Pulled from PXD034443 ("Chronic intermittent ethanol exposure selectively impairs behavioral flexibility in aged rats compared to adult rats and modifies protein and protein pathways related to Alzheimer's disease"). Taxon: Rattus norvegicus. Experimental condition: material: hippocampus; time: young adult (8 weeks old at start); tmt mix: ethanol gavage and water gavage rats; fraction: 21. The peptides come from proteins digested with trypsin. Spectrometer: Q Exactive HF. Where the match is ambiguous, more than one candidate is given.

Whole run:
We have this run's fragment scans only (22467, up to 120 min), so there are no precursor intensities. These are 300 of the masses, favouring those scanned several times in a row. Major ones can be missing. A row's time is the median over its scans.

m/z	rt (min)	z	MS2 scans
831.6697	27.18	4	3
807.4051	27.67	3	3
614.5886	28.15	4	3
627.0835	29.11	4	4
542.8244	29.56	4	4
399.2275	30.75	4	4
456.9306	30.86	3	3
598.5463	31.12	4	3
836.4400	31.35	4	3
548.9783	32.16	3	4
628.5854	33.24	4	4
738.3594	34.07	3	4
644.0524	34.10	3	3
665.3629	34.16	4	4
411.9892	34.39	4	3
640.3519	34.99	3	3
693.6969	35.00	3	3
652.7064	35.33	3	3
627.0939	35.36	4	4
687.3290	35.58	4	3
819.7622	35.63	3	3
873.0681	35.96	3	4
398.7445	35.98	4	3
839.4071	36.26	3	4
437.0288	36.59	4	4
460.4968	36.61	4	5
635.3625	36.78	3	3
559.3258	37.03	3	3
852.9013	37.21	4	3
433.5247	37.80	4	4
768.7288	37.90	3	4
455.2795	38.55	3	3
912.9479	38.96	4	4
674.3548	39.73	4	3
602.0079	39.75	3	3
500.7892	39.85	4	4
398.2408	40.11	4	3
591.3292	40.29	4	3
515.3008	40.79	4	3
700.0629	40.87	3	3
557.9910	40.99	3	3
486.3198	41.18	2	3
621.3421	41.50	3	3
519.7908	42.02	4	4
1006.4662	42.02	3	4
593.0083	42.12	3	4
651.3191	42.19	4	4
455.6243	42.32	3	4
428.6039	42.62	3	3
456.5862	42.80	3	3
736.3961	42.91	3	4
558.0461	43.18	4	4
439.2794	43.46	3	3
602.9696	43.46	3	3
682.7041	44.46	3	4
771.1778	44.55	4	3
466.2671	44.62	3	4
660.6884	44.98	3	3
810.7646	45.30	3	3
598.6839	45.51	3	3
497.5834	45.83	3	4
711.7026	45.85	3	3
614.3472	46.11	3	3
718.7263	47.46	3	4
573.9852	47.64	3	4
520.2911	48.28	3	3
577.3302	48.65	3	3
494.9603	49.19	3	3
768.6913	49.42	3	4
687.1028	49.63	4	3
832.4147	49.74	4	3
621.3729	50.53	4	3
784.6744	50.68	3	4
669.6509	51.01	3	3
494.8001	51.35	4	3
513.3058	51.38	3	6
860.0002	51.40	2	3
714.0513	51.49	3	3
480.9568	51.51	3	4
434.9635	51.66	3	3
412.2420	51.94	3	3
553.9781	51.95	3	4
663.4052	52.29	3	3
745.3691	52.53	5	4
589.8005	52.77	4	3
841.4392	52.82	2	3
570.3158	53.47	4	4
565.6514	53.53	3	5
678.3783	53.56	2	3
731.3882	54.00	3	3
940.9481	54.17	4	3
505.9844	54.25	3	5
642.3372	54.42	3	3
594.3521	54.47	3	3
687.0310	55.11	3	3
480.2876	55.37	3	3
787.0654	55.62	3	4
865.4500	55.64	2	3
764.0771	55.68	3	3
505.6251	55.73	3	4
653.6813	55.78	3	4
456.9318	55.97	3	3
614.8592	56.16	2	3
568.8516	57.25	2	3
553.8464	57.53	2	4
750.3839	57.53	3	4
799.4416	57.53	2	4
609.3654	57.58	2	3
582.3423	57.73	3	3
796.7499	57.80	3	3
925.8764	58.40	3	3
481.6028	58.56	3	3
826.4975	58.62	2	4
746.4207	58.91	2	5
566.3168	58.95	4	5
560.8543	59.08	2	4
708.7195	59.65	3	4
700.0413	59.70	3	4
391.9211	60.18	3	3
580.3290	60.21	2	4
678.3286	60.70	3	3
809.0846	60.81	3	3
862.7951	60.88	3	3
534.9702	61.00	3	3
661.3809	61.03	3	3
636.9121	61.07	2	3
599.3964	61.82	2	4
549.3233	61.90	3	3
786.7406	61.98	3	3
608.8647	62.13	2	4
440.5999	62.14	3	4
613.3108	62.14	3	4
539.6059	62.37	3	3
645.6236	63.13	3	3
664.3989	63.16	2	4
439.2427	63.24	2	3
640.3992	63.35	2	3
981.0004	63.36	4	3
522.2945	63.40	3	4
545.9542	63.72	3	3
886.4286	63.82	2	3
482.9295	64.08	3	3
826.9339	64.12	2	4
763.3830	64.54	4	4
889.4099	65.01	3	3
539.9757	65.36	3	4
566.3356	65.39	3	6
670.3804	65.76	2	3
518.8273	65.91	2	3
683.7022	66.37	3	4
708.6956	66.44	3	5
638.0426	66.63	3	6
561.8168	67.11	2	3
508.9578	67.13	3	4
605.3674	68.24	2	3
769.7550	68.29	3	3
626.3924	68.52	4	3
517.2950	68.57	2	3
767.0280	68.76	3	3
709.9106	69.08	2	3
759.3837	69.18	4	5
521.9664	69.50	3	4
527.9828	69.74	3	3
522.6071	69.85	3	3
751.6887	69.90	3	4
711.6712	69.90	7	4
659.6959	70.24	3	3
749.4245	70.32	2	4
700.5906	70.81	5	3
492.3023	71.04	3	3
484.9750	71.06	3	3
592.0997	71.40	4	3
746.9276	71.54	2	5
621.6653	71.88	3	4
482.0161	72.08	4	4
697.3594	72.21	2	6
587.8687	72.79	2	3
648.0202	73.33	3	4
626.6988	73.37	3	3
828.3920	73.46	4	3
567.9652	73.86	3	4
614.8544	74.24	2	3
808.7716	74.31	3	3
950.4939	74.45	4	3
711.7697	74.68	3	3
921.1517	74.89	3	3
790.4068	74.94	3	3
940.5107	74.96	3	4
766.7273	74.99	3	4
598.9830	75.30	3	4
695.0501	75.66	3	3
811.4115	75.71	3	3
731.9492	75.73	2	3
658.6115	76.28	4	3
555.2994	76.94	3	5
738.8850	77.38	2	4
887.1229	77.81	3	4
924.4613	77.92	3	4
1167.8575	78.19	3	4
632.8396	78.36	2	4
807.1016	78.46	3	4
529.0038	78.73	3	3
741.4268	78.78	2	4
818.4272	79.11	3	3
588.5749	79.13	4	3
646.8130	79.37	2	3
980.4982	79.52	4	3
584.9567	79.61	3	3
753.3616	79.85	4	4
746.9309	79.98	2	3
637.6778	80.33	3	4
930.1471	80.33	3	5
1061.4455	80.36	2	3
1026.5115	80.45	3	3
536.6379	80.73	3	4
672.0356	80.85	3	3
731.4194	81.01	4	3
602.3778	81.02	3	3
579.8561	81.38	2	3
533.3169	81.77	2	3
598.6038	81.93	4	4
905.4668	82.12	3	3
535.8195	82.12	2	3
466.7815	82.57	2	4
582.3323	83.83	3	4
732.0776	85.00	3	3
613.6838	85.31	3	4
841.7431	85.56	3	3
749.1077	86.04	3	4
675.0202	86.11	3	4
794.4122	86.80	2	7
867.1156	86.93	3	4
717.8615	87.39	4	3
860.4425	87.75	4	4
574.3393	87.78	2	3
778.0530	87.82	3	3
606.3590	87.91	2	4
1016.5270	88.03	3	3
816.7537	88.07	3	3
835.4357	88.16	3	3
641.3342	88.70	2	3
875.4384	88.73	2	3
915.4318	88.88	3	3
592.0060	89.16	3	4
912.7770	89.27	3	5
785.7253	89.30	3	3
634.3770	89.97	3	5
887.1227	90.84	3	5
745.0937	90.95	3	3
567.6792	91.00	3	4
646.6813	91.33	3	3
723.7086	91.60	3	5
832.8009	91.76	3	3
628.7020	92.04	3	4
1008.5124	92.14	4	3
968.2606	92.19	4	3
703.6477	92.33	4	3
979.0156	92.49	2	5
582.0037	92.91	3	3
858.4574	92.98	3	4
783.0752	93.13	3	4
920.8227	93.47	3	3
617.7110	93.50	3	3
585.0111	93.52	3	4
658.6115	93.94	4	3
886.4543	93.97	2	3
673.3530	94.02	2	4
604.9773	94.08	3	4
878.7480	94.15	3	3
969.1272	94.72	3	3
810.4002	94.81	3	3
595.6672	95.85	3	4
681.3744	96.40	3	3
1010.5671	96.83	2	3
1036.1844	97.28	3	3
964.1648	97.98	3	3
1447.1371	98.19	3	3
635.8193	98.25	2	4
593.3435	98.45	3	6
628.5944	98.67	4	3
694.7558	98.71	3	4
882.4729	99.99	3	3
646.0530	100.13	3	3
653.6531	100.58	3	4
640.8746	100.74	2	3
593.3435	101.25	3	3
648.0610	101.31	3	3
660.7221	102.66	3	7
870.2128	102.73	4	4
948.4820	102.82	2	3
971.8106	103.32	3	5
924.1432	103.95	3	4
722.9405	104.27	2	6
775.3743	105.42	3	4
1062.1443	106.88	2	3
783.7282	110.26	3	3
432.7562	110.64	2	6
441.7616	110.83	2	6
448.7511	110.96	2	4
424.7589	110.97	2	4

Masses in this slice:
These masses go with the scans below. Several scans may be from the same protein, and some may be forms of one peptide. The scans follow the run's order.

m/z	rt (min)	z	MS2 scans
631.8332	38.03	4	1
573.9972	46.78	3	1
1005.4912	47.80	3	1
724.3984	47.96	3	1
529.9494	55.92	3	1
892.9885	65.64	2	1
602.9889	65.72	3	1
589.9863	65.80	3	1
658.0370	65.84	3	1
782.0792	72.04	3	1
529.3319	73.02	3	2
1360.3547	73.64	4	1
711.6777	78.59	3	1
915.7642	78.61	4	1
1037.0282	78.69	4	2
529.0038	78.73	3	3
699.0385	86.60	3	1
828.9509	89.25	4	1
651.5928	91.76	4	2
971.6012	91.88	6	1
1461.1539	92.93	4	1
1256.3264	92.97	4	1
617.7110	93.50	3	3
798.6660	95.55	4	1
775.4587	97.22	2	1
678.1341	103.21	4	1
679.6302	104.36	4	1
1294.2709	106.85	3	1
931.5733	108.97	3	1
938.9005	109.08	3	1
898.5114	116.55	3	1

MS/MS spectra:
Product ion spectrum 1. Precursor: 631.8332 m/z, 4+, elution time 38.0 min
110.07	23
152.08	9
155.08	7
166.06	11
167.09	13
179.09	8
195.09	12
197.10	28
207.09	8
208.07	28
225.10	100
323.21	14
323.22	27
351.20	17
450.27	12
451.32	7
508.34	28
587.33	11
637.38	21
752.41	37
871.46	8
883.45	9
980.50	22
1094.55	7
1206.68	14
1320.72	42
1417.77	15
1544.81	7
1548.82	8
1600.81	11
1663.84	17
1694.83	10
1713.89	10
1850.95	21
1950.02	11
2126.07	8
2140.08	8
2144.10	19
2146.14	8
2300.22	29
Fragment ions: 451.32 y1 +K(tmtpro), 508.34 y2 +G, 637.38 y3 +E, 752.41 y4 +D, 883.45 y5 +M, 980.50 y6 +P, 1094.55 y7 +N, 1544.81 b12, 351.20 int. PGPV, 450.27 int. PGPVV, 587.33 int. PGPVVH, 110.07 imm. H
Suggested sequence: (tmtpro)-SHPGPVVHISDNPMDEGK(tmtpro)
Match confidence: 0.90

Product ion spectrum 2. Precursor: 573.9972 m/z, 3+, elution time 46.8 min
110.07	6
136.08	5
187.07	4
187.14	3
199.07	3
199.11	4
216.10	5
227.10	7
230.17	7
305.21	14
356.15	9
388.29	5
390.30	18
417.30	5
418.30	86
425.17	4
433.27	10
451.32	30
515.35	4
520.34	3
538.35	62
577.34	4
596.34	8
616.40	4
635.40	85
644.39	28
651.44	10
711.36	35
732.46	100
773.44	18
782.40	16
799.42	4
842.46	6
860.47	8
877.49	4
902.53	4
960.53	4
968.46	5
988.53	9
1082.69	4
Fragment ions: 451.32 y1 +K(tmtpro), 538.35 y2 +S, 635.40 y3 +P, 732.46 y4 +P, 418.30 b1 +(tmtpro)-I, 515.35 b2 +P, 644.39 b3 +E, 773.44 b4 +E, 860.47 b5 +S, 988.53 b6 +Q, 520.34 y2-H2O, 842.46 b5-H2O, 390.30 a1, 616.40 a3, 960.53 a6, 199.11 int. PE-CO, 216.10 int. SQ, 227.10 int. PE, 356.15 int. PEE, 305.21 intact tag
Suggested sequence: (tmtpro)-IPEESQPPSK(tmtpro)
Match confidence: 0.99

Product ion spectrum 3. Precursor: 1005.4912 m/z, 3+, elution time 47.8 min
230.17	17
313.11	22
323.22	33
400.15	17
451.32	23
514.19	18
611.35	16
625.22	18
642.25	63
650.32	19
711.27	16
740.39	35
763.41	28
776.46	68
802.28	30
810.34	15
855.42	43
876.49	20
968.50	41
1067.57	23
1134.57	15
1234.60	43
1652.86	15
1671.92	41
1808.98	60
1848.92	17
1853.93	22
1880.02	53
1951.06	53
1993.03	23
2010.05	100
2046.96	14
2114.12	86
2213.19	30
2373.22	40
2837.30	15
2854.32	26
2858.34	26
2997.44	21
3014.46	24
Fragment ions: 451.32 y1 +K(tmtpro), 611.35 y2 +C(cam), 740.39 y3 +E, 855.42 y4 +D, 968.50 y5 +I, 1067.57 y6 +V, 2046.96 b16, 3014.46 prec
Suggested sequence: (tmtpro)-ES(-h2o)NSNQC(cam)VYAAHNSVVIDEC(cam)K(tmtpro)
Match confidence: 0.10
Other contenders: (tmtpro)-ESNS(-h2o)NQC(cam)VYAAHNSVVIDEC(cam)K(tmtpro), 0.10; (tmtpro)-ESNSNQC(cam)VYAAHNS(-h2o)VVIDEC(cam)K(tmtpro), 0.10; other, 0.70
Same sequence; the site is what is uncertain.

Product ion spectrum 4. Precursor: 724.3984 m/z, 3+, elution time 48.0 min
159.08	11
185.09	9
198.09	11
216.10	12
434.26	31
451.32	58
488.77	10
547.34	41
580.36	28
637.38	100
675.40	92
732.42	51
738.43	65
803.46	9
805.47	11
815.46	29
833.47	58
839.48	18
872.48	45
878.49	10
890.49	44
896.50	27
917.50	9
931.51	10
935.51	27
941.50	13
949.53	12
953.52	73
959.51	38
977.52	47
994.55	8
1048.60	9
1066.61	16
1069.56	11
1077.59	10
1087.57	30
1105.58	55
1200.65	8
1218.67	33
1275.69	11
Fragment ions: 451.32 y1 +K(tmtpro), 580.36 y2 +E, 637.38 y3 +G, 738.43 y4 +T, 839.48 y5 +T, 896.50 y6 +G, 953.52 y7 +G, 1066.61 y8 +L, 434.26 b1 +(tmtpro)-E, 547.34 b2 +L, 675.40 b3 +Q, 732.42 b4 +G, 833.47 b5 +T, 890.49 b6 +G, 977.52 b7 +S, 1105.58 b8 +Q, 1218.67 b9 +L, 1275.69 b10 +G, 878.49 y6-H2O, 935.51 y7-H2O, 1048.60 y8-H2O, 815.46 b5-H2O, 872.48 b6-H2O, 959.51 b7-H2O, 1087.57 b8-H2O, 1200.65 b9-H2O, 805.47 a5, 949.53 a7, 1077.59 a8, 159.08 int. GT, 198.09 int. SQ-H2O, 216.10 int. SQ
Suggested sequence: (tmtpro)-ELQGTGSQLGGTTGEK(tmtpro)
Match confidence: 0.99

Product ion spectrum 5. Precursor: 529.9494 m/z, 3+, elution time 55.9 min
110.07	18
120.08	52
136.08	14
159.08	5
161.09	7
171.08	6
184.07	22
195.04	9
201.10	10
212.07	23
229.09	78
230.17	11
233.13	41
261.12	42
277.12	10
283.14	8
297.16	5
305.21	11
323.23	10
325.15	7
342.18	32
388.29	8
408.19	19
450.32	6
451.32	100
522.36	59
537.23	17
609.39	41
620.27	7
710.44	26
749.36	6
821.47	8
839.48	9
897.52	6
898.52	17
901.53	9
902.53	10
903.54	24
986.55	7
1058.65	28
Fragment ions: 451.32 y1 +K(tmtpro), 522.36 y2 +A, 609.39 y3 +S, 710.44 y4 +T, 839.48 y5 +E, 986.55 y6 +F, 229.09 b2 +NN, 342.18 b3 +I, 749.36 b6 +PYF, 821.47 y5-H2O, 212.07 b2-NH3, 325.15 b3-NH3, 201.10 a2, 159.08 int. SA, 233.13 int. PY-CO, 261.12 int. PY, 277.12 int. FE, 408.19 int. PYF, 537.23 int. PYFE, 120.08 imm. F, 136.08 imm. Y, 305.21 intact tag
Suggested sequence: NNIPYFETSAK(tmtpro)
Match confidence: 0.99

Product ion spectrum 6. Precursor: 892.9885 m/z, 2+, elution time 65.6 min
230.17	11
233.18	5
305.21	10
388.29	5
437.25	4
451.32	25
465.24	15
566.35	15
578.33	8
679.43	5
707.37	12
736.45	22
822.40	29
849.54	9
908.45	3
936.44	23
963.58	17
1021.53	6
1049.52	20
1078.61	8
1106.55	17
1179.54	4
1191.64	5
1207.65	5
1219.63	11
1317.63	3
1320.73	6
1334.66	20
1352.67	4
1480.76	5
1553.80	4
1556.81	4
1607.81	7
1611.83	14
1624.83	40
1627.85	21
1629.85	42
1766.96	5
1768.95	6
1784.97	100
Fragment ions: 451.32 y1 +K(tmtpro), 566.35 y2 +D, 679.43 y3 +I, 736.45 y4 +G, 849.54 y5 +L, 963.58 y6 +N, 1078.61 y7 +D, 1207.65 y8 +E, 1320.73 y9 +L, 465.24 b1 +(tmtpro)-C(cam), 578.33 b2 +L, 707.37 b3 +E, 822.40 b4 +D, 936.44 b5 +N, 1049.52 b6 +L, 1106.55 b7 +G, 1219.63 b8 +I, 1334.66 b9 +D, 1317.63 b9-NH3, 437.25 a1, 908.45 a5, 1021.53 a6, 1191.64 a8, 1784.97 prec, 305.21 intact tag
Suggested sequence: (tmtpro)-C(cam)LEDNLGIDK(tmtpro)
Match confidence: 0.99

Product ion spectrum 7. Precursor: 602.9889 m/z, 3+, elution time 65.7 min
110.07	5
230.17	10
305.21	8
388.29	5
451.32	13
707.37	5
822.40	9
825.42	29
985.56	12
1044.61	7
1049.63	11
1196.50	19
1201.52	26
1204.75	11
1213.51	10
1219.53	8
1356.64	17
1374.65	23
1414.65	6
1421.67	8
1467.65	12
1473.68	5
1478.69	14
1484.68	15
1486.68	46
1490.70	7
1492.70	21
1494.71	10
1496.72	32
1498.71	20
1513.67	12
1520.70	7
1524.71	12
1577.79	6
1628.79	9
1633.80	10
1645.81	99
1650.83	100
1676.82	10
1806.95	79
Fragment ions: no assignments
Suggested sequence: unknown

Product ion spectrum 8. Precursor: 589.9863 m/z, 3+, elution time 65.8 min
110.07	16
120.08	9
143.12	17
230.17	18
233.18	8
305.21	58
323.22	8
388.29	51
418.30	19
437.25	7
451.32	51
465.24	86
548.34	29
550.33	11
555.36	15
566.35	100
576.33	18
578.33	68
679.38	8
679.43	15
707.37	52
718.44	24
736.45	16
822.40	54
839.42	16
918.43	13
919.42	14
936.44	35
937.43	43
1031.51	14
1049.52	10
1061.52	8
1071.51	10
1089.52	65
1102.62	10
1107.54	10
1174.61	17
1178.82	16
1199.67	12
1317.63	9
Compared with scan 6, this peptide measures about 17.03 Da lighter. The peaks in common include that scan's b1, b2, b3, b4, y1, y2, y3 and y4. Moved by the same mass: that scan's b5 to 919.42, b7 to 1089.52, b9 to 1317.63.
Fragment ions: 451.32 y1 +K(tmtpro), 566.35 y2 +D, 679.43 y3 +I, 736.45 y4 +G, 465.24 b1 +(tmtpro)-C(cam), 578.33 b2 +L, 707.37 b3 +E, 822.40 b4 +D, 919.42 b5 +N(-nh3), 1089.52 b7 +LG, 1317.63 b9 +ID, 548.34 y2-H2O, 718.44 y4-H2O, 1071.51 b7-H2O, 437.25 a1, 550.33 a2, 679.38 a3, 305.21 intact tag
Suggested sequence: (tmtpro)-C(cam)LEDN(-nh3)LGIDK(tmtpro)
Match confidence: 0.60
Other contenders: other, 0.40

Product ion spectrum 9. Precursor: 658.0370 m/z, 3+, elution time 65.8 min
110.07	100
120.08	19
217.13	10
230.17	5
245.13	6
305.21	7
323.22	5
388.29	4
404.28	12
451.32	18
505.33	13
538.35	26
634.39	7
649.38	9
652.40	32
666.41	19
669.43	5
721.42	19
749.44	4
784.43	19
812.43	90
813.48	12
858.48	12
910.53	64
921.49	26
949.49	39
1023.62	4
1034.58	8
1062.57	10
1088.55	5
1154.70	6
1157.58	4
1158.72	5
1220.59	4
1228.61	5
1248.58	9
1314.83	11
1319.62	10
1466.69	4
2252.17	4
Fragment ions: 451.32 y1 +K(tmtpro), 538.35 y2 +S, 666.41 y3 +Q, 813.48 y4 +F, 910.53 y5 +P, 1023.62 y6 +L, 404.28 b1 +(tmtpro)-V, 505.33 b2 +T, 652.40 b3 +F, 812.43 b4 +C(cam), 949.49 b5 +H, 1062.57 b6 +L, 649.38 y3-NH3, 634.39 b3-H2O, 784.43 a4, 921.49 a5, 1034.58 a6, 217.13 int. PF-CO, 245.13 int. PF, 110.07 imm. H, 120.08 imm. F, 305.21 intact tag
Suggested sequence: (tmtpro)-VTFC(cam)HLPFQSK(tmtpro)
Match confidence: 0.99

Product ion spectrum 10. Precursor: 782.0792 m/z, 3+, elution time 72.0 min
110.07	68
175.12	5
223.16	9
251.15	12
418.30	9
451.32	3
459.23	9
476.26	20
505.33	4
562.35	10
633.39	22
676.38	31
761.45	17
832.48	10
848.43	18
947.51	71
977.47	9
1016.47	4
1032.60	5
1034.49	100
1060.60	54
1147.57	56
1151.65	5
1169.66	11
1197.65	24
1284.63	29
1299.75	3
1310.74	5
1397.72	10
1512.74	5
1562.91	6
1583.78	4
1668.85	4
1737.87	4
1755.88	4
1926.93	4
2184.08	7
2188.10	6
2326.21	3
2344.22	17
Fragment ions: 175.12 y1 +R, 476.26 y4 +PFG, 676.38 y6 +SI, 848.43 y8 +GD, 977.47 y9 +E, 1034.49 y10 +G, 1147.57 y11 +I, 1284.63 y12 +H, 1397.72 y13 +L, 1512.74 y14 +D, 1583.78 y15 +A, 1926.93 y19, 418.30 b1 +(tmtpro)-L, 505.33 b2 +S, 562.35 b3 +G, 633.39 b4 +A, 761.45 b5 +Q, 832.48 b6 +A, 947.51 b7 +D, 1060.60 b8 +L, 1197.65 b9 +H, 1310.74 b10 +I, 1668.85 b14, 1755.88 b15 +S, 459.23 y4-NH3, 1016.47 y10-H2O, 1737.87 b15-H2O, 1032.60 a8, 1169.66 a9, 2344.22 prec, 223.16 int. LH-CO, 251.15 int. LH, 110.07 imm. H
Suggested sequence: (tmtpro)-LSGAQADLHIGEGDSIPFGR
Match confidence: 0.99

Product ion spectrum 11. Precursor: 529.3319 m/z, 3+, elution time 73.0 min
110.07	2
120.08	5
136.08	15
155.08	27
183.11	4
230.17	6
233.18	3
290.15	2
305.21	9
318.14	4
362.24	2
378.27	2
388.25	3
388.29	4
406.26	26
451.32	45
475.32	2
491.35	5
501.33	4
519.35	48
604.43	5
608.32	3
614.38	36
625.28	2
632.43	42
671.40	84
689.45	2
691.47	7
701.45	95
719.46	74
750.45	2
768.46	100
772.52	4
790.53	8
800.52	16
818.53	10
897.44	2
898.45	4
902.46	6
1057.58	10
Fragment ions: 451.32 y1 +K(tmtpro), 614.38 y2 +Y, 671.40 y3 +G, 768.46 y4 +P, 406.26 b1 +(tmtpro)-T, 519.35 b2 +L, 632.43 b3 +L, 719.46 b4 +S, 818.53 b5 +V, 750.45 y4-H2O, 501.33 b2-H2O, 701.45 b4-H2O, 800.52 b5-H2O, 378.27 a1, 491.35 a2, 604.43 a3, 691.47 a4, 790.53 a5, 155.08 int. PG, 318.14 int. PGY, 136.08 imm. Y, 305.21 intact tag
Suggested sequence: (tmtpro)-TLLSVPGYK(tmtpro)
Match confidence: 0.99

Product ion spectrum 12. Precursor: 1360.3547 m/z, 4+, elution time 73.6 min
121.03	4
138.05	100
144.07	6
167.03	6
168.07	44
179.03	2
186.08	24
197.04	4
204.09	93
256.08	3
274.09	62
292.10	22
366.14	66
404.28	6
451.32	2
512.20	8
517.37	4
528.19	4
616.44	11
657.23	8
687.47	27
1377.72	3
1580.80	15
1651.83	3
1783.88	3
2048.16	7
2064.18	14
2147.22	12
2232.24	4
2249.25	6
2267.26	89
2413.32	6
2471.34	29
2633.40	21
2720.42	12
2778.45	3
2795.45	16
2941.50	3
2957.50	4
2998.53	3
Fragment ions: 451.32 y1 +K(tmtpro), 1377.72 y10, 404.28 b1 +(tmtpro)-V, 517.37 b2 +L, 616.44 b3 +V, 687.47 b4 +A, 138.05 oxonium HexNAc fragment, 144.07 oxonium HexNAc fragment, 168.07 oxonium HexNAc-2H2O, 186.08 oxonium HexNAc-H2O, 204.09 oxonium HexNAc, 274.09 oxonium NeuAc-H2O, 292.10 oxonium NeuAc, 366.14 oxonium HexHexNAc, 512.20 oxonium HexHexNAcFuc, 528.19 oxonium Hex2HexNAc, 657.23 oxonium HexHexNAcNeuAc, 2064.18 Y0, 2267.26 Y1, 2413.32 Y1+Fuc
Suggested sequence: (tmtpro)-VLVAPPSEEAN(HexNAc6Hex7Fuc1NeuAc3)TTK(tmtpro) at M+2
Match confidence: 0.90

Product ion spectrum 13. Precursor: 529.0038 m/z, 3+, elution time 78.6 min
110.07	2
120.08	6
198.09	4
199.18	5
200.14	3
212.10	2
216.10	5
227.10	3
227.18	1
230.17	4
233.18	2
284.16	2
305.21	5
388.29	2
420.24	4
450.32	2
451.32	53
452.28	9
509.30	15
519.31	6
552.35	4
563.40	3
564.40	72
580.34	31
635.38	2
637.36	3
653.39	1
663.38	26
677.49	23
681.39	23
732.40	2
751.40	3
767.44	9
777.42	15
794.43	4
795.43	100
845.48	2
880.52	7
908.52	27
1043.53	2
Fragment ions: 451.32 y1 +K(tmtpro), 564.40 y2 +L, 677.49 y3 +I, 452.28 b1 +(tmtpro)-F, 509.30 b2 +G, 580.34 b3 +A, 681.39 b4 +T, 795.43 b5 +N, 908.52 b6 +I, 663.38 b4-H2O, 777.42 b5-H2O, 552.35 a3, 653.39 a4, 767.44 a5, 880.52 a6, 198.09 int. TN-H2O, 199.18 int. II-CO, 216.10 int. TN, 227.18 int. II, 120.08 imm. F, 305.21 intact tag
Suggested sequence: (tmtpro)-FGATNIILK(tmtpro)
Match confidence: 0.99

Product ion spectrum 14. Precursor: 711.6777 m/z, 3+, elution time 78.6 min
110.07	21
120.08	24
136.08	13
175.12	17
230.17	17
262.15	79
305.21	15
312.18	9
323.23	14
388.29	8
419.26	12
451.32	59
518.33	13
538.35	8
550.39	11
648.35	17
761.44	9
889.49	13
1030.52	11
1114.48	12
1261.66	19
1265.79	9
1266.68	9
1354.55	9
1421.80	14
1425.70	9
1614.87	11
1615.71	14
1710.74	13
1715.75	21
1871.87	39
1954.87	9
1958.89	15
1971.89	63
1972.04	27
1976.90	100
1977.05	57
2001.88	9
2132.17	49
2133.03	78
Fragment ions: 175.12 y1 +R, 262.15 y2 +S, 1114.48 y9, 1615.71 y14, 419.26 b1 +(tmtpro)-N, 518.33 b2 +V, 1425.70 b10, 1871.87 b14, 2133.03 prec, 120.08 imm. F, 136.08 imm. Y, 305.21 intact tag
Suggested sequence: (tmtpro)-NVPPGLDEYNPFSDSR plus a sodium ion in place of a proton (+21.982 Da), site not determined
Match confidence: 0.40
Other contenders: other, 0.60

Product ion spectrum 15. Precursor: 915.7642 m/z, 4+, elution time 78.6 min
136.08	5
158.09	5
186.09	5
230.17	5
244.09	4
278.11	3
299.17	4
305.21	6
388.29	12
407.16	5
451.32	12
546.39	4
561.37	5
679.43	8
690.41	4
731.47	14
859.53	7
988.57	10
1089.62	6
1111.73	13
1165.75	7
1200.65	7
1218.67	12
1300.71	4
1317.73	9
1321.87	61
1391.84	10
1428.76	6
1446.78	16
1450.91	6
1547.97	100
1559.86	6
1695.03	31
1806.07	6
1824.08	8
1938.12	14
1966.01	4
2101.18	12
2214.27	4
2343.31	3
Fragment ions: 451.32 y1 +K(tmtpro), 679.43 y3 +LD, 1111.73 y4 +K(tmtpro), 1321.87 y6 +PI, 1450.91 y7 +E, 1547.97 y8 +P, 1695.03 y9 +F, 1824.08 y10 +E, 1938.12 y11 +N, 2101.18 y12 +Y, 2214.27 y13 +L, 2343.31 y14 +E, 186.09 b2 +NA, 299.17 b3 +L, 731.47 b4 +K(tmtpro), 859.53 b5 +Q, 988.57 b6 +E, 1089.62 b7 +T, 1218.67 b8 +E, 1317.73 b9 +V, 1446.78 b10 +E, 1559.86 b11 +L, 1966.01 b14 +YNE, 1806.07 y10-H2O, 1200.65 b8-H2O, 1300.71 b9-NH3, 1428.76 b10-H2O, 158.09 a2, 244.09 int. NE, 278.11 int. YN, 407.16 int. YNE, 546.39 int. LK(tmtpro), 561.37 int. K(tmtpro)Q, 690.41 int. K(tmtpro)QE, 136.08 imm. Y, 305.21 intact tag
Suggested sequence: NALK(tmtpro)QETEVELYNEFPEPIK(tmtpro)LDK(tmtpro)
Match confidence: 0.99

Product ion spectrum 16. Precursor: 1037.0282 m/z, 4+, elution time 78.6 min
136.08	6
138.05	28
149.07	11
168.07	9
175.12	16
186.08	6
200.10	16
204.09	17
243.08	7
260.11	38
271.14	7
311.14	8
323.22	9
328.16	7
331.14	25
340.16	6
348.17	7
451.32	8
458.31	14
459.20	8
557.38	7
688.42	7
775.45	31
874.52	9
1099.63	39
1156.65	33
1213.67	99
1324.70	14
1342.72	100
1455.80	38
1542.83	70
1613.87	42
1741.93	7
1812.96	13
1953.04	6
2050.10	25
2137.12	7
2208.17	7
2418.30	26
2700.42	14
Fragment ions: 175.12 y1 +R, 1953.04 y17, 2050.10 y18 +P, 2137.12 y19 +S, 2208.17 y20 +A, 2418.30 y22 +PL, 136.08 imm. Y
Suggested sequence: (tmtpro)-SPSSYSSDELSPGEPLASPPWAPLGAPERPEHLLNR
Match confidence: 0.60
Other contenders: other, 0.40

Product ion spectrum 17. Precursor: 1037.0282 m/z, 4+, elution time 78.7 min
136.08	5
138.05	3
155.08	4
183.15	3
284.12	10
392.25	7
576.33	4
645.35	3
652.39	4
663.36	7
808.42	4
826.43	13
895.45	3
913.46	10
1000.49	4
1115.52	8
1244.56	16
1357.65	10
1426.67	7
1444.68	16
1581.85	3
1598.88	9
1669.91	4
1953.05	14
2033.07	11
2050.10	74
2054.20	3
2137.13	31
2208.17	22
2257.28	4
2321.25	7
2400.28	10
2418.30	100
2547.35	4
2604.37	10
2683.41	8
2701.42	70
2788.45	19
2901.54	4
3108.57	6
Fragment ions: 652.39 y5, 1598.88 y14, 1669.91 y15 +A, 1953.05 y17 +PW, 2050.10 y18 +P, 2137.13 y19 +S, 2208.17 y20 +A, 2321.25 y21 +L, 2418.30 y22 +P, 2547.35 y23 +E, 2604.37 y24 +G, 2701.42 y25 +P, 2788.45 y26 +S, 2901.54 y27 +L, 392.25 b1 +(tmtpro)-S, 576.33 b3 +PS, 663.36 b4 +S, 826.43 b5 +Y, 913.46 b6 +S, 1000.49 b7 +S, 1115.52 b8 +D, 1244.56 b9 +E, 1357.65 b10 +L, 1444.68 b11 +S, 1581.85 y14-NH3, 2033.07 y18-NH3, 2400.28 y22-H2O, 2683.41 y25-H2O, 645.35 b4-H2O, 808.42 b5-H2O, 895.45 b6-H2O, 1426.67 b11-H2O, 155.08 int. PG, 284.12 int. PGE, 136.08 imm. Y
Suggested sequence: (tmtpro)-SPSSYSSDELSPGEPLASPPWAPLGAPERPEHLLNR
Match confidence: 0.99

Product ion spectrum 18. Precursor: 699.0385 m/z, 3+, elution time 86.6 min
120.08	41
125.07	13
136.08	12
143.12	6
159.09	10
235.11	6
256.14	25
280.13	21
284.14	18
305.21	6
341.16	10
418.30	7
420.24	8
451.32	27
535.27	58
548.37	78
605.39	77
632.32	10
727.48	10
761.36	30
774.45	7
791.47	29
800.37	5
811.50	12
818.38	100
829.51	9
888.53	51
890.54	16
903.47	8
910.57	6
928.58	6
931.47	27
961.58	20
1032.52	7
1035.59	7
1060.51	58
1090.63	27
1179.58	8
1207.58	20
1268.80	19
Fragment ions: 451.32 y1 +K(tmtpro), 548.37 y2 +P, 605.39 y3 +G, 791.47 y4 +W, 888.53 y5 +P, 1035.59 y6 +F, 420.24 b1 +(tmtpro)-D, 535.27 b2 +D, 632.32 b3 +P, 761.36 b4 +E, 818.38 b5 +G, 931.47 b6 +L, 1060.51 b7 +E, 1207.58 b8 +F, 774.45 y4-NH3, 800.37 b5-H2O, 903.47 a6, 1032.52 a7, 1179.58 a8, 256.14 int. PW-CO, 284.14 int. PW, 341.16 int. PWG, 120.08 imm. F, 159.09 imm. W, 305.21 intact tag
Suggested sequence: (tmtpro)-DDPEGLEFPWGPK(tmtpro)
Match confidence: 0.99

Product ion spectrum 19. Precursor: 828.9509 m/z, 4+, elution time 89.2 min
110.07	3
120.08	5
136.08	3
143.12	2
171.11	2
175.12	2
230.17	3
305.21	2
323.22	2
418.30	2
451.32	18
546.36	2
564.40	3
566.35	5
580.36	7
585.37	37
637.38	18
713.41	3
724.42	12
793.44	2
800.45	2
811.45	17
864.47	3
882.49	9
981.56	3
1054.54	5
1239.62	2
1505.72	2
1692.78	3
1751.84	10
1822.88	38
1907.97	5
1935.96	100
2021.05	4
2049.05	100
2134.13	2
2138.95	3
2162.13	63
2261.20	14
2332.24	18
Fragment ions: 451.32 y1 +K(tmtpro), 580.36 y2 +E, 637.38 y3 +G, 724.42 y4 +S, 811.45 y5 +S, 882.49 y6 +A, 981.56 y7 +V, 418.30 b1 +(tmtpro)-L, 546.36 b2 +Q, 1054.54 b6, 1751.84 b12, 1822.88 b13 +A, 1935.96 b14 +L, 2049.05 b15 +I, 2162.13 b16 +L, 2261.20 b17 +V, 2332.24 b18 +A, 793.44 y5-H2O, 864.47 y6-H2O, 1907.97 a14, 2021.05 a15, 2134.13 a16, 143.12 int. VA-CO, 171.11 int. VA, 136.08 imm. Y, 305.21 intact tag
Suggested sequence: (tmtpro)-LQYSEEPAEREDALILVAVASSGEK(tmtpro)
Match confidence: 0.99

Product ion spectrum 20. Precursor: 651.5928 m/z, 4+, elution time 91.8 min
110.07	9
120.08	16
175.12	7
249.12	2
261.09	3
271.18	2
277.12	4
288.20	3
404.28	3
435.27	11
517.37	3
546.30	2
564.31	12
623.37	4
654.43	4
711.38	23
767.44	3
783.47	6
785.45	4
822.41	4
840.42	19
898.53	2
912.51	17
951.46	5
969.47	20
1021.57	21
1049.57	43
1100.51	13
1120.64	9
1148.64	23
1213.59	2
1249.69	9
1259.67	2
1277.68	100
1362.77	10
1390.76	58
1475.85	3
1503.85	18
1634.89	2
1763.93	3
Fragment ions: 175.12 y1 +R, 288.20 y2 +L, 435.27 y3 +F, 564.31 y4 +E, 711.38 y5 +F, 840.42 y6 +E, 969.47 y7 +E, 1100.51 y8 +M, 1213.59 y9 +L, 404.28 b1 +(tmtpro)-V, 517.37 b2 +L, 654.43 b3 +H, 783.47 b4 +E, 912.51 b5 +E, 1049.57 b6 +H, 1148.64 b7 +V, 1277.68 b8 +E, 1390.76 b9 +L, 1503.85 b10 +L, 1634.89 b11 +M, 1763.93 b12 +E, 271.18 y2-NH3, 546.30 y4-H2O, 822.41 y6-H2O, 951.46 y7-H2O, 1259.67 b8-H2O, 1021.57 a6, 1120.64 a7, 1249.69 a8, 1362.77 a9, 1475.85 a10, 249.12 int. EF-CO, 261.09 int. ME, 277.12 int. EF, 110.07 imm. H, 120.08 imm. F
Suggested sequence: (tmtpro)-VLHEEHVELLMEEFEFLR
Match confidence: 0.99

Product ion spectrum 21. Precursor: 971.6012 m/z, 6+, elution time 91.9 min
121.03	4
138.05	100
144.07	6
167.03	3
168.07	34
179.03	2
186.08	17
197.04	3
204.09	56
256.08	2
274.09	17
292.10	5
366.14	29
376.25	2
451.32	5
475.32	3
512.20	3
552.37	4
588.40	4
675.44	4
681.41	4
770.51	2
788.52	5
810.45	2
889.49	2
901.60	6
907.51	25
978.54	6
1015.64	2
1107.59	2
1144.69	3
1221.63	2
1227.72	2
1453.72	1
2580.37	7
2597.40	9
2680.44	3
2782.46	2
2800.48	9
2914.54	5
Fragment ions: 451.32 y1 +K(tmtpro), 552.37 y2 +T, 681.41 y3 +E, 810.45 y4 +E, 907.51 y5 +P, 978.54 y6 +A, 1107.59 y7 +E, 1221.63 y8 +N, 1453.72 y10 +TM, 376.25 b1 +(tmtpro)-A, 475.32 b2 +V, 588.40 b3 +I, 675.44 b4 +S, 788.52 b5 +L, 901.60 b6 +L, 1015.64 b7 +N, 1144.69 b8 +E, 889.49 y5-H2O, 770.51 b5-H2O, 1227.72 b9-H2O, 138.05 oxonium HexNAc fragment, 144.07 oxonium HexNAc fragment, 168.07 oxonium HexNAc-2H2O, 186.08 oxonium HexNAc-H2O, 204.09 oxonium HexNAc, 274.09 oxonium NeuAc-H2O, 292.10 oxonium NeuAc, 366.14 oxonium HexHexNAc, 512.20 oxonium HexHexNAcFuc, 2597.40 Y0, 2800.48 Y1
Suggested sequence: (tmtpro)-AVISLLNETMNEAPEETK(tmtpro), glycosylated (about 3227 Da of glycan, composition uncertain)
Match confidence: 0.90

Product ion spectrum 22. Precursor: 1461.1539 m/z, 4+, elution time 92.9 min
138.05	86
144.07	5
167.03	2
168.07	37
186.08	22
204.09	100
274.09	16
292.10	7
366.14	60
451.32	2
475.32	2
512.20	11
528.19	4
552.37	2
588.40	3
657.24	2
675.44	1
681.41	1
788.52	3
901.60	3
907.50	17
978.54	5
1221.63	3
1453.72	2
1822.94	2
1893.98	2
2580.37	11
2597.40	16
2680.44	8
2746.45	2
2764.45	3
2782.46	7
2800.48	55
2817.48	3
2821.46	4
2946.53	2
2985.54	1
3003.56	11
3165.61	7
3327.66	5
Fragment ions: 451.32 y1 +K(tmtpro), 552.37 y2 +T, 681.41 y3 +E, 907.50 y5 +PE, 978.54 y6 +A, 1221.63 y8 +NE, 1453.72 y10 +TM, 475.32 b2 +(tmtpro)-AV, 588.40 b3 +I, 675.44 b4 +S, 788.52 b5 +L, 901.60 b6 +L, 138.05 oxonium HexNAc fragment, 144.07 oxonium HexNAc fragment, 168.07 oxonium HexNAc-2H2O, 186.08 oxonium HexNAc-H2O, 204.09 oxonium HexNAc, 274.09 oxonium NeuAc-H2O, 292.10 oxonium NeuAc, 366.14 oxonium HexHexNAc, 512.20 oxonium HexHexNAcFuc, 528.19 oxonium Hex2HexNAc, 657.24 oxonium HexHexNAcNeuAc, 2597.40 Y0, 2800.48 Y1, 2946.53 Y1+Fuc, 3003.56 Y2, 3165.61 Y3, 3327.66 Y4
Suggested sequence: (tmtpro)-AVISLLNETMNEAPEETK(tmtpro) plus an N-glycan near 3244 Da; its composition is open
Match confidence: 0.90

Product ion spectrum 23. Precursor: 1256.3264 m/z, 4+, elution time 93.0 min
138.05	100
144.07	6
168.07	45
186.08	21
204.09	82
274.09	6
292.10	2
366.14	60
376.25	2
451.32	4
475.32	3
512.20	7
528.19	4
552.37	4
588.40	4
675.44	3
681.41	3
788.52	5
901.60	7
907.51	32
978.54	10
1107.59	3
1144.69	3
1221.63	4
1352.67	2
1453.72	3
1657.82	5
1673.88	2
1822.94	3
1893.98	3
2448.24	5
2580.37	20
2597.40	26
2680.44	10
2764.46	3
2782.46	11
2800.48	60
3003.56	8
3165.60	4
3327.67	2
Fragment ions: 451.32 y1 +K(tmtpro), 552.37 y2 +T, 681.41 y3 +E, 907.51 y5 +PE, 978.54 y6 +A, 1107.59 y7 +E, 1221.63 y8 +N, 1352.67 y9 +M, 1453.72 y10 +T, 376.25 b1 +(tmtpro)-A, 475.32 b2 +V, 588.40 b3 +I, 675.44 b4 +S, 788.52 b5 +L, 901.60 b6 +L, 1144.69 b8 +NE, 1673.88 b13-NH3, 138.05 oxonium HexNAc fragment, 144.07 oxonium HexNAc fragment, 168.07 oxonium HexNAc-2H2O, 186.08 oxonium HexNAc-H2O, 204.09 oxonium HexNAc, 274.09 oxonium NeuAc-H2O, 292.10 oxonium NeuAc, 366.14 oxonium HexHexNAc, 512.20 oxonium HexHexNAcFuc, 528.19 oxonium Hex2HexNAc, 2597.40 Y0, 2800.48 Y1, 3003.56 Y2, 3165.60 Y3, 3327.67 Y4
Suggested sequence: (tmtpro)-AVISLLN(HexNAc5Hex6Fuc1NeuAc1)ETMNEAPEETK(tmtpro)
Match confidence: 0.90

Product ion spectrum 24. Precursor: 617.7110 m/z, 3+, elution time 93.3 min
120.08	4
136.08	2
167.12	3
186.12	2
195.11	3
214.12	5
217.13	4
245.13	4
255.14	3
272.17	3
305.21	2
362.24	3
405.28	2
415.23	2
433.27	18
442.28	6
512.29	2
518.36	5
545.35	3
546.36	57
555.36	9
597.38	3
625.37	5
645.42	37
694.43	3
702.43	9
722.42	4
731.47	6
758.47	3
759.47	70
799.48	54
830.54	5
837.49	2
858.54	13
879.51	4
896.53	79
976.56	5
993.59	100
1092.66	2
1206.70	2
Fragment ions: 272.17 y2 +PR, 442.28 y4 +GL, 555.36 y5 +L, 702.43 y6 +F, 799.48 y7 +P, 896.53 y8 +P, 993.59 y9 +P, 1092.66 y10 +V, 1206.70 y11 +N, 362.24 b1 +(tmtpro)-G, 433.27 b2 +A, 546.36 b3 +L, 645.42 b4 +V, 759.47 b5 +N, 858.54 b6 +V, 255.14 y2-NH3, 879.51 y8-NH3, 976.56 y9-NH3, 405.28 a2, 518.36 a3, 731.47 a5, 830.54 a6, 167.12 int. PP-CO, 186.12 int. VN-CO, 195.11 int. PP, 214.12 int. VN, 217.13 int. PF-CO, 245.13 int. PF, 415.23 int. PFLG, 512.29 int. PPFLG, 625.37 int. PPFLGL, 120.08 imm. F, 305.21 intact tag
Suggested sequence: (tmtpro)-GALVNVPPPFLGLPR
Match confidence: 0.99

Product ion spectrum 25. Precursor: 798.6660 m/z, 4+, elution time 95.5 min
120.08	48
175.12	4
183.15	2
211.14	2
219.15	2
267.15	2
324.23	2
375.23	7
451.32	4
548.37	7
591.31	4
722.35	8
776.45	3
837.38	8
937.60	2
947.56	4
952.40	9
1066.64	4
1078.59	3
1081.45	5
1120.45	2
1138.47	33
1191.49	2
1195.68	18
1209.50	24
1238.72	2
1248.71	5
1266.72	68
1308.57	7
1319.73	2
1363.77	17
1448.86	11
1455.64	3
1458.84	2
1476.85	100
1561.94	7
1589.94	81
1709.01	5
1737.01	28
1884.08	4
Fragment ions: 175.12 y1 +R, 375.23 y3 +SL, 591.31 y5 +TD, 722.35 y6 +M, 837.38 y7 +D, 952.40 y8 +D, 1081.45 y9 +E, 1138.47 y10 +G, 1209.50 y11 +A, 1308.57 y12 +V, 1455.64 y13 +F, 937.60 b3 +(tmtpro)-AK(tmtpro)E, 1066.64 b4 +E, 1195.68 b5 +E, 1266.72 b6 +A, 1363.77 b7 +P, 1476.85 b8 +L, 1589.94 b9 +L, 1737.01 b10 +F, 1884.08 b11 +F, 1120.45 y10-H2O, 1191.49 y11-H2O, 1248.71 b6-H2O, 1458.84 b8-H2O, 1238.72 a6, 1448.86 a8, 1561.94 a9, 1709.01 a10, 183.15 int. PL-CO, 211.14 int. PL, 324.23 int. PLL, 120.08 imm. F
Suggested sequence: (tmtpro)-AK(tmtpro)EEEAPLLFFVAGEDDMTDSLR
Match confidence: 0.99

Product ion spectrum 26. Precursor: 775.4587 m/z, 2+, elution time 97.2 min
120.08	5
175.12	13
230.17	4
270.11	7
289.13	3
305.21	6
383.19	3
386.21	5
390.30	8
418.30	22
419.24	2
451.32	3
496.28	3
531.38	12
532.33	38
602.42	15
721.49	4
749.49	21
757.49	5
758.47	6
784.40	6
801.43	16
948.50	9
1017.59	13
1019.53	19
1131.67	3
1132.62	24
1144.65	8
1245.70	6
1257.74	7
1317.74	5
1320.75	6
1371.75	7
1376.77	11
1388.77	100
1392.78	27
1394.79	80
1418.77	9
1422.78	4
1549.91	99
Fragment ions: 175.12 y1 +R, 419.24 y3 +LM, 532.33 y4 +I, 801.43 y7 +PGD, 948.50 y8 +F, 1019.53 y9 +A, 1132.62 y10 +I, 418.30 b1 +(tmtpro)-L, 531.38 b2 +I, 602.42 b3 +A, 749.49 b4 +F, 1131.67 b8, 289.13 y2-NH3, 784.40 y7-NH3, 390.30 a1, 721.49 a4, 1549.91 prec, 270.11 int. PGD, 383.19 int. PGDI, 496.28 int. PGDIL, 120.08 imm. F, 305.21 intact tag
Suggested sequence: (tmtpro)-LIAFPGDILMR
Match confidence: 0.99

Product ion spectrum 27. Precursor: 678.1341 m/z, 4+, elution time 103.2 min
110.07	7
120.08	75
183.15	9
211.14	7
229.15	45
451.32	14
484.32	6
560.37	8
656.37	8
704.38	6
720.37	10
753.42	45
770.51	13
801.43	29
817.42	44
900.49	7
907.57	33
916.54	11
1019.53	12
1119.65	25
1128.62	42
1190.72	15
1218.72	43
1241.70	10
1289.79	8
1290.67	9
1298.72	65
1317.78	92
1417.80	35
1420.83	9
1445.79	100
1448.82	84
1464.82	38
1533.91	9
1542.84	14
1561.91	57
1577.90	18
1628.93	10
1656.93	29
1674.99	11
Compared with scan 26, this peptide measures about 1159.60 Da heavier. Shared peaks include scan 26's y7 and y9. Moved by the same mass: scan 26's b1 to 1577.90 (b12 here).
Fragment ions: 704.38 y6, 801.43 y7 +P, 1019.53 y9 +AF, 560.37 b3 +(tmtpro)-LAA, 770.51 b5 +PI, 907.57 b6 +H, 1119.65 b8 +PD, 1218.72 b9 +V, 1317.78 b10 +V, 1464.82 b11 +M(ox), 1577.90 b12 +L, 1190.72 a9, 1289.79 a10, 110.07 imm. H, 120.08 imm. F
Suggested sequence: (tmtpro)-LAAPIHPDVVM(ox)LIAFPGDILMR
Match confidence: 0.70
Other contenders: (tmtpro)-LAAPIHPDVVMLIAFPGDILM(ox)R, 0.25
Same sequence; the site is what is uncertain.

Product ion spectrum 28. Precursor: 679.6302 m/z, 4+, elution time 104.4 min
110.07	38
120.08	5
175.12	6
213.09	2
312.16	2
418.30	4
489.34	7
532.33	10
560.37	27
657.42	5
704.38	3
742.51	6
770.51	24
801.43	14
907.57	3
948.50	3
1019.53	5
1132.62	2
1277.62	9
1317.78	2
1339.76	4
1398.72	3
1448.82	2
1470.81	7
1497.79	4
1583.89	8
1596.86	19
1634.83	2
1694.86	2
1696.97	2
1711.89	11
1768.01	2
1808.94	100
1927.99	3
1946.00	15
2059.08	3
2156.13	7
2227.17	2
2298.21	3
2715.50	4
Fragment ions: no assignments
Suggested sequence: none found

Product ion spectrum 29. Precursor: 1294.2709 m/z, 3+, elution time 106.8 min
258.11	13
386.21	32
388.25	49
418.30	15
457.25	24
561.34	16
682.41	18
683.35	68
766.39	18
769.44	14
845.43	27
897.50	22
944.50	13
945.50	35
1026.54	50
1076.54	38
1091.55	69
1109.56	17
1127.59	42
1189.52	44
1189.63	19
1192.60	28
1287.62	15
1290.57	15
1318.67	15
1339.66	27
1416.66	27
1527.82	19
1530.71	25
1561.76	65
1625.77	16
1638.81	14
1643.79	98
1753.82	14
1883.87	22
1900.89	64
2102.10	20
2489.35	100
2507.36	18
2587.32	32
Fragment ions: 386.21 y3 +PNR, 457.25 y4 +A, 683.35 y6 +PE, 1189.52 y10, 1290.57 y11 +T, 418.30 b1 +(tmtpro)-L, 682.41 b3 +TY, 769.44 b4 +S, 897.50 b5 +Q, 1026.54 b6 +E, 1127.59 b7 +T, 1287.62 b8 +C(cam), 1416.66 b9 +E, 1530.71 b10 +N, 1643.79 b11 +L, 1900.89 b13 +QE, 766.39 y7-H3PO4, 1091.55 y10-H3PO4, 1192.60 y11-H3PO4, 1339.66 y12-H3PO4, 1638.81 y15-H3PO4, 1625.77 b11-H2O, 1753.82 b12-H2O, 1883.87 b13-NH3, 258.11 int. QE
Suggested sequence: (tmtpro)-LTYSQETC(cam)ENLQEMLGELFTPVET(ph)PEAPNR
Match confidence: 0.99

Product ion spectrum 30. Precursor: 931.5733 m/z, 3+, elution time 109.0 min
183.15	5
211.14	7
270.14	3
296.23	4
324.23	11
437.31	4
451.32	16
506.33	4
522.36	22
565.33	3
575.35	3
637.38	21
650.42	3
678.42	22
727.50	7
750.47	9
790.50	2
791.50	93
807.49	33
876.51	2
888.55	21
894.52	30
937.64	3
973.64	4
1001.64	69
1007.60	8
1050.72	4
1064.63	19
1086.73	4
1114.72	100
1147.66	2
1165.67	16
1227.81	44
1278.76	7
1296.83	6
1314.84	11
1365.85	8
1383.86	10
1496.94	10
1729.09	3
Fragment ions: 451.32 y1 +K(tmtpro), 522.36 y2 +A, 637.38 y3 +D, 750.47 y4 +L, 807.49 y5 +G, 894.52 y6 +S, 1007.60 y7 +L, 1064.63 y8 +G, 1165.67 y9 +T, 1278.76 y10 +I, 565.33 b2 +(tmtpro)-M(ox)L, 678.42 b3 +I, 791.50 b4 +L, 888.55 b5 +P, 1001.64 b6 +L, 1114.72 b7 +I, 1227.81 b8 +I, 1314.84 b9 +S, 1729.09 b13, 876.51 y6-H2O, 1147.66 y9-H2O, 727.50 b4-CH4SO, 937.64 b6-CH4SO, 1050.72 b7-CH4SO, 1296.83 b9-H2O, 1383.86 b10-H2O, 1496.94 b11-H2O, 650.42 a3, 973.64 a6, 1086.73 a7, 183.15 int. LP-CO, 211.14 int. LP, 324.23 int. ILP, 437.31 int. LILP
Suggested sequence: (tmtpro)-M(ox)LILPLIISSLITGLSGLDAK(tmtpro)
Match confidence: 0.99

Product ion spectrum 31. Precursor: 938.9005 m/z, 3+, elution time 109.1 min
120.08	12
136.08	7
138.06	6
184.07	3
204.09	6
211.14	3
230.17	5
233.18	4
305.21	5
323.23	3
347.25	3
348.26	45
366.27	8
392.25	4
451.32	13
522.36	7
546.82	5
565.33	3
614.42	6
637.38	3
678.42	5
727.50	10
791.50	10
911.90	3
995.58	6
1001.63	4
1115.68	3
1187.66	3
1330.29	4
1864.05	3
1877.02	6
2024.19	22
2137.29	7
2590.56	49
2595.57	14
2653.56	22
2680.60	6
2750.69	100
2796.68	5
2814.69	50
Fragment ions: 451.32 y1 +K(tmtpro), 522.36 y2 +A, 1187.66 y9, 2024.19 y17, 2137.29 y18 +L, 565.33 b2 +(tmtpro)-M(ox)L, 678.42 b3 +I, 791.50 b4 +L, 1001.63 b6 +PL, 614.42 b3-CH4SO, 727.50 b4-CH4SO, 2814.69 prec, 305.21 intact tag
Suggested sequence: (tmtpro)-M(ox)LILPLIISSLITGLSGLDAK(tmtpro) + a sodium ion in place of a proton (+21.982 Da) (site open)
Match confidence: 0.40
Other contenders: other, 0.60

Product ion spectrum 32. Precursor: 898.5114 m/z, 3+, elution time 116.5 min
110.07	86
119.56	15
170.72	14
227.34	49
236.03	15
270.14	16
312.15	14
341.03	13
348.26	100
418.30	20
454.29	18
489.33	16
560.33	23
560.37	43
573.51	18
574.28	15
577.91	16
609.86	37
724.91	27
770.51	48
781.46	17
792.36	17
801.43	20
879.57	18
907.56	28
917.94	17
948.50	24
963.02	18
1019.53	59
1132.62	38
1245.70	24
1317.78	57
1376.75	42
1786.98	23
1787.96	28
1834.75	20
Compared with scan 26, the neutral mass is about 1143.61 Da heavier. The peaks in common include that scan's b1, y7, y8, y9 and y10.
Fragment ions: 801.43 y7, 948.50 y8 +F, 1019.53 y9 +A, 1132.62 y10 +I, 1245.70 y11 +L, 1376.75 y12 +M, 418.30 b1 +(tmtpro)-L, 489.33 b2 +A, 560.37 b3 +A, 770.51 b5 +PI, 907.56 b6 +H, 454.29 b6++, 560.33 b8++ +PD, 609.86 b9++ +V, 1317.78 b10 +V, 724.91 b11++ +M, 781.46 b12++ +L, 879.57 a6, 312.15 int. PDV, 110.07 imm. H
Suggested sequence: (tmtpro)-LAAPIHPDVVMLIAFPGDILMR
Match confidence: 0.99

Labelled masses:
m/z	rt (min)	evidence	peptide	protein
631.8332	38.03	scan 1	(tmtpro)-SHPGPVVHISDNPMDEGK(tmtpro)	Stxbp5
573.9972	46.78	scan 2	(tmtpro)-IPEESQPPSK(tmtpro)	Rapgefl1
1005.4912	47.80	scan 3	(tmtpro)-ES(-h2o)NSNQC(cam)VYAAHNSVVIDEC(cam)K(tmtpro) (only a guess)	Slc1a2, if the peptide is right
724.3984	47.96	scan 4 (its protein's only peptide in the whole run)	(tmtpro)-ELQGTGSQLGGTTGEK(tmtpro)	Eif2b4 (rests on one peptide)
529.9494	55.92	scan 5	NNIPYFETSAK(tmtpro)	Rab7a
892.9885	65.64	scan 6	(tmtpro)-C(cam)LEDNLGIDK(tmtpro)	Slc1a2
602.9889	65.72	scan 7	unknown	-
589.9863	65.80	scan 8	(tmtpro)-C(cam)LEDN(-nh3)LGIDK(tmtpro) (uncertain)	Slc1a2, if the peptide is right
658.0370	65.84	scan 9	(tmtpro)-VTFC(cam)HLPFQSK(tmtpro)	Stxbp5
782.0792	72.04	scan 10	(tmtpro)-LSGAQADLHIGEGDSIPFGR	Ethe1
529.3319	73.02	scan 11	(tmtpro)-TLLSVPGYK(tmtpro)	Vars1
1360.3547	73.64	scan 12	(tmtpro)-VLVAPPSEEAN(HexNAc6Hex7Fuc1NeuAc3)TTK(tmtpro) at M+2	Slc1a2
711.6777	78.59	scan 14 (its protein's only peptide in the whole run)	(tmtpro)-NVPPGLDEYNPFSDSR, carrying a sodium ion in place of a proton (+21.982 Da) at an undetermined site (only a guess)	Scamp1, if the peptide is right (rests on one peptide)
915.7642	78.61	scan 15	NALK(tmtpro)QETEVELYNEFPEPIK(tmtpro)LDK(tmtpro)	Rab7a
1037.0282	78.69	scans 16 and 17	(tmtpro)-SPSSYSSDELSPGEPLASPPWAPLGAPERPEHLLNR	Rapgefl1
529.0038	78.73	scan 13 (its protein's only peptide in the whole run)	(tmtpro)-FGATNIILK(tmtpro)	Lpgat1 (rests on one peptide)
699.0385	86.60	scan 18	(tmtpro)-DDPEGLEFPWGPK(tmtpro)	Nxn
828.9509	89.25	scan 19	(tmtpro)-LQYSEEPAEREDALILVAVASSGEK(tmtpro)	Rapgefl1
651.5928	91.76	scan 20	(tmtpro)-VLHEEHVELLMEEFEFLR	Blvra
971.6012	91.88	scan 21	(tmtpro)-AVISLLNETMNEAPEETK(tmtpro) with an N-glycan of about 3227 Da, composition not settled	Slc1a2
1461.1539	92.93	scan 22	(tmtpro)-AVISLLNETMNEAPEETK(tmtpro), glycosylated (about 3244 Da of glycan, composition uncertain)	Slc1a2
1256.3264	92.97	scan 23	(tmtpro)-AVISLLN(HexNAc5Hex6Fuc1NeuAc1)ETMNEAPEETK(tmtpro)	Slc1a2
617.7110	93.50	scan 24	(tmtpro)-GALVNVPPPFLGLPR	Vars1
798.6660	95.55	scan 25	(tmtpro)-AK(tmtpro)EEEAPLLFFVAGEDDMTDSLR	Nxn
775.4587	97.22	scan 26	(tmtpro)-LIAFPGDILMR	Slc1a2
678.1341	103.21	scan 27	(tmtpro)-LAAPIHPDVVM(ox)LIAFPGDILMR (site uncertain)	Slc1a2
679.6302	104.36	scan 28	unknown	-
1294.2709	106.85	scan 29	(tmtpro)-LTYSQETC(cam)ENLQEMLGELFTPVET(ph)PEAPNR	Stxbp5
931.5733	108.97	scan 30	(tmtpro)-M(ox)LILPLIISSLITGLSGLDAK(tmtpro)	Slc1a2
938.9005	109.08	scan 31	(tmtpro)-M(ox)LILPLIISSLITGLSGLDAK(tmtpro) + a sodium ion in place of a proton (+21.982 Da) (site open) (only a guess)	Slc1a2, if the peptide is right
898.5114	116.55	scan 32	(tmtpro)-LAAPIHPDVVMLIAFPGDILMR	Slc1a2

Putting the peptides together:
- Scans 1, 9 and 29: 3 peptides of Syntaxin-binding protein 5 (Stxbp5, Q9WU70). These scans cover residues 146-156, 194-211 and 1017-1046 of its 1152 residues.
- Scans 2, 17 and 19: 3 peptides of Rap guanine nucleotide exchange factor like 1 (Rapgefl1, A0A8J8XFA0). These scans cover residues 122-157, 280-289 and 350-374 of its 663 residues. Scan 16 may belong here too.
- Scans 5 and 15: 2 peptides of Ras-related protein Rab-7a (Rab7a, P09527). These scans cover residues 147-157 and 172-194 of its 207 residues.
- Scans 6, 12, 21, 22, 23, 26, 27, 30 and 32: 6 peptides of Excitatory amino acid transporter 2 (Slc1a2, P31596). These scans cover residues 66-87, 91-111, 195-226 and 373-382 of its 573 residues. Scans 3, 8 and 31 may belong here too.
- Scans 11 and 24: 2 peptides of Valine--tRNA ligase (Vars1, Q04462). These scans cover residues 499-507 and 619-633 of its 1264 residues.
- Scans 18 and 25: 2 peptides of Nucleoredoxin (Nxn, A0A8I6A4C2). These scans cover residues 156-168 and 361-383 of its 435 residues.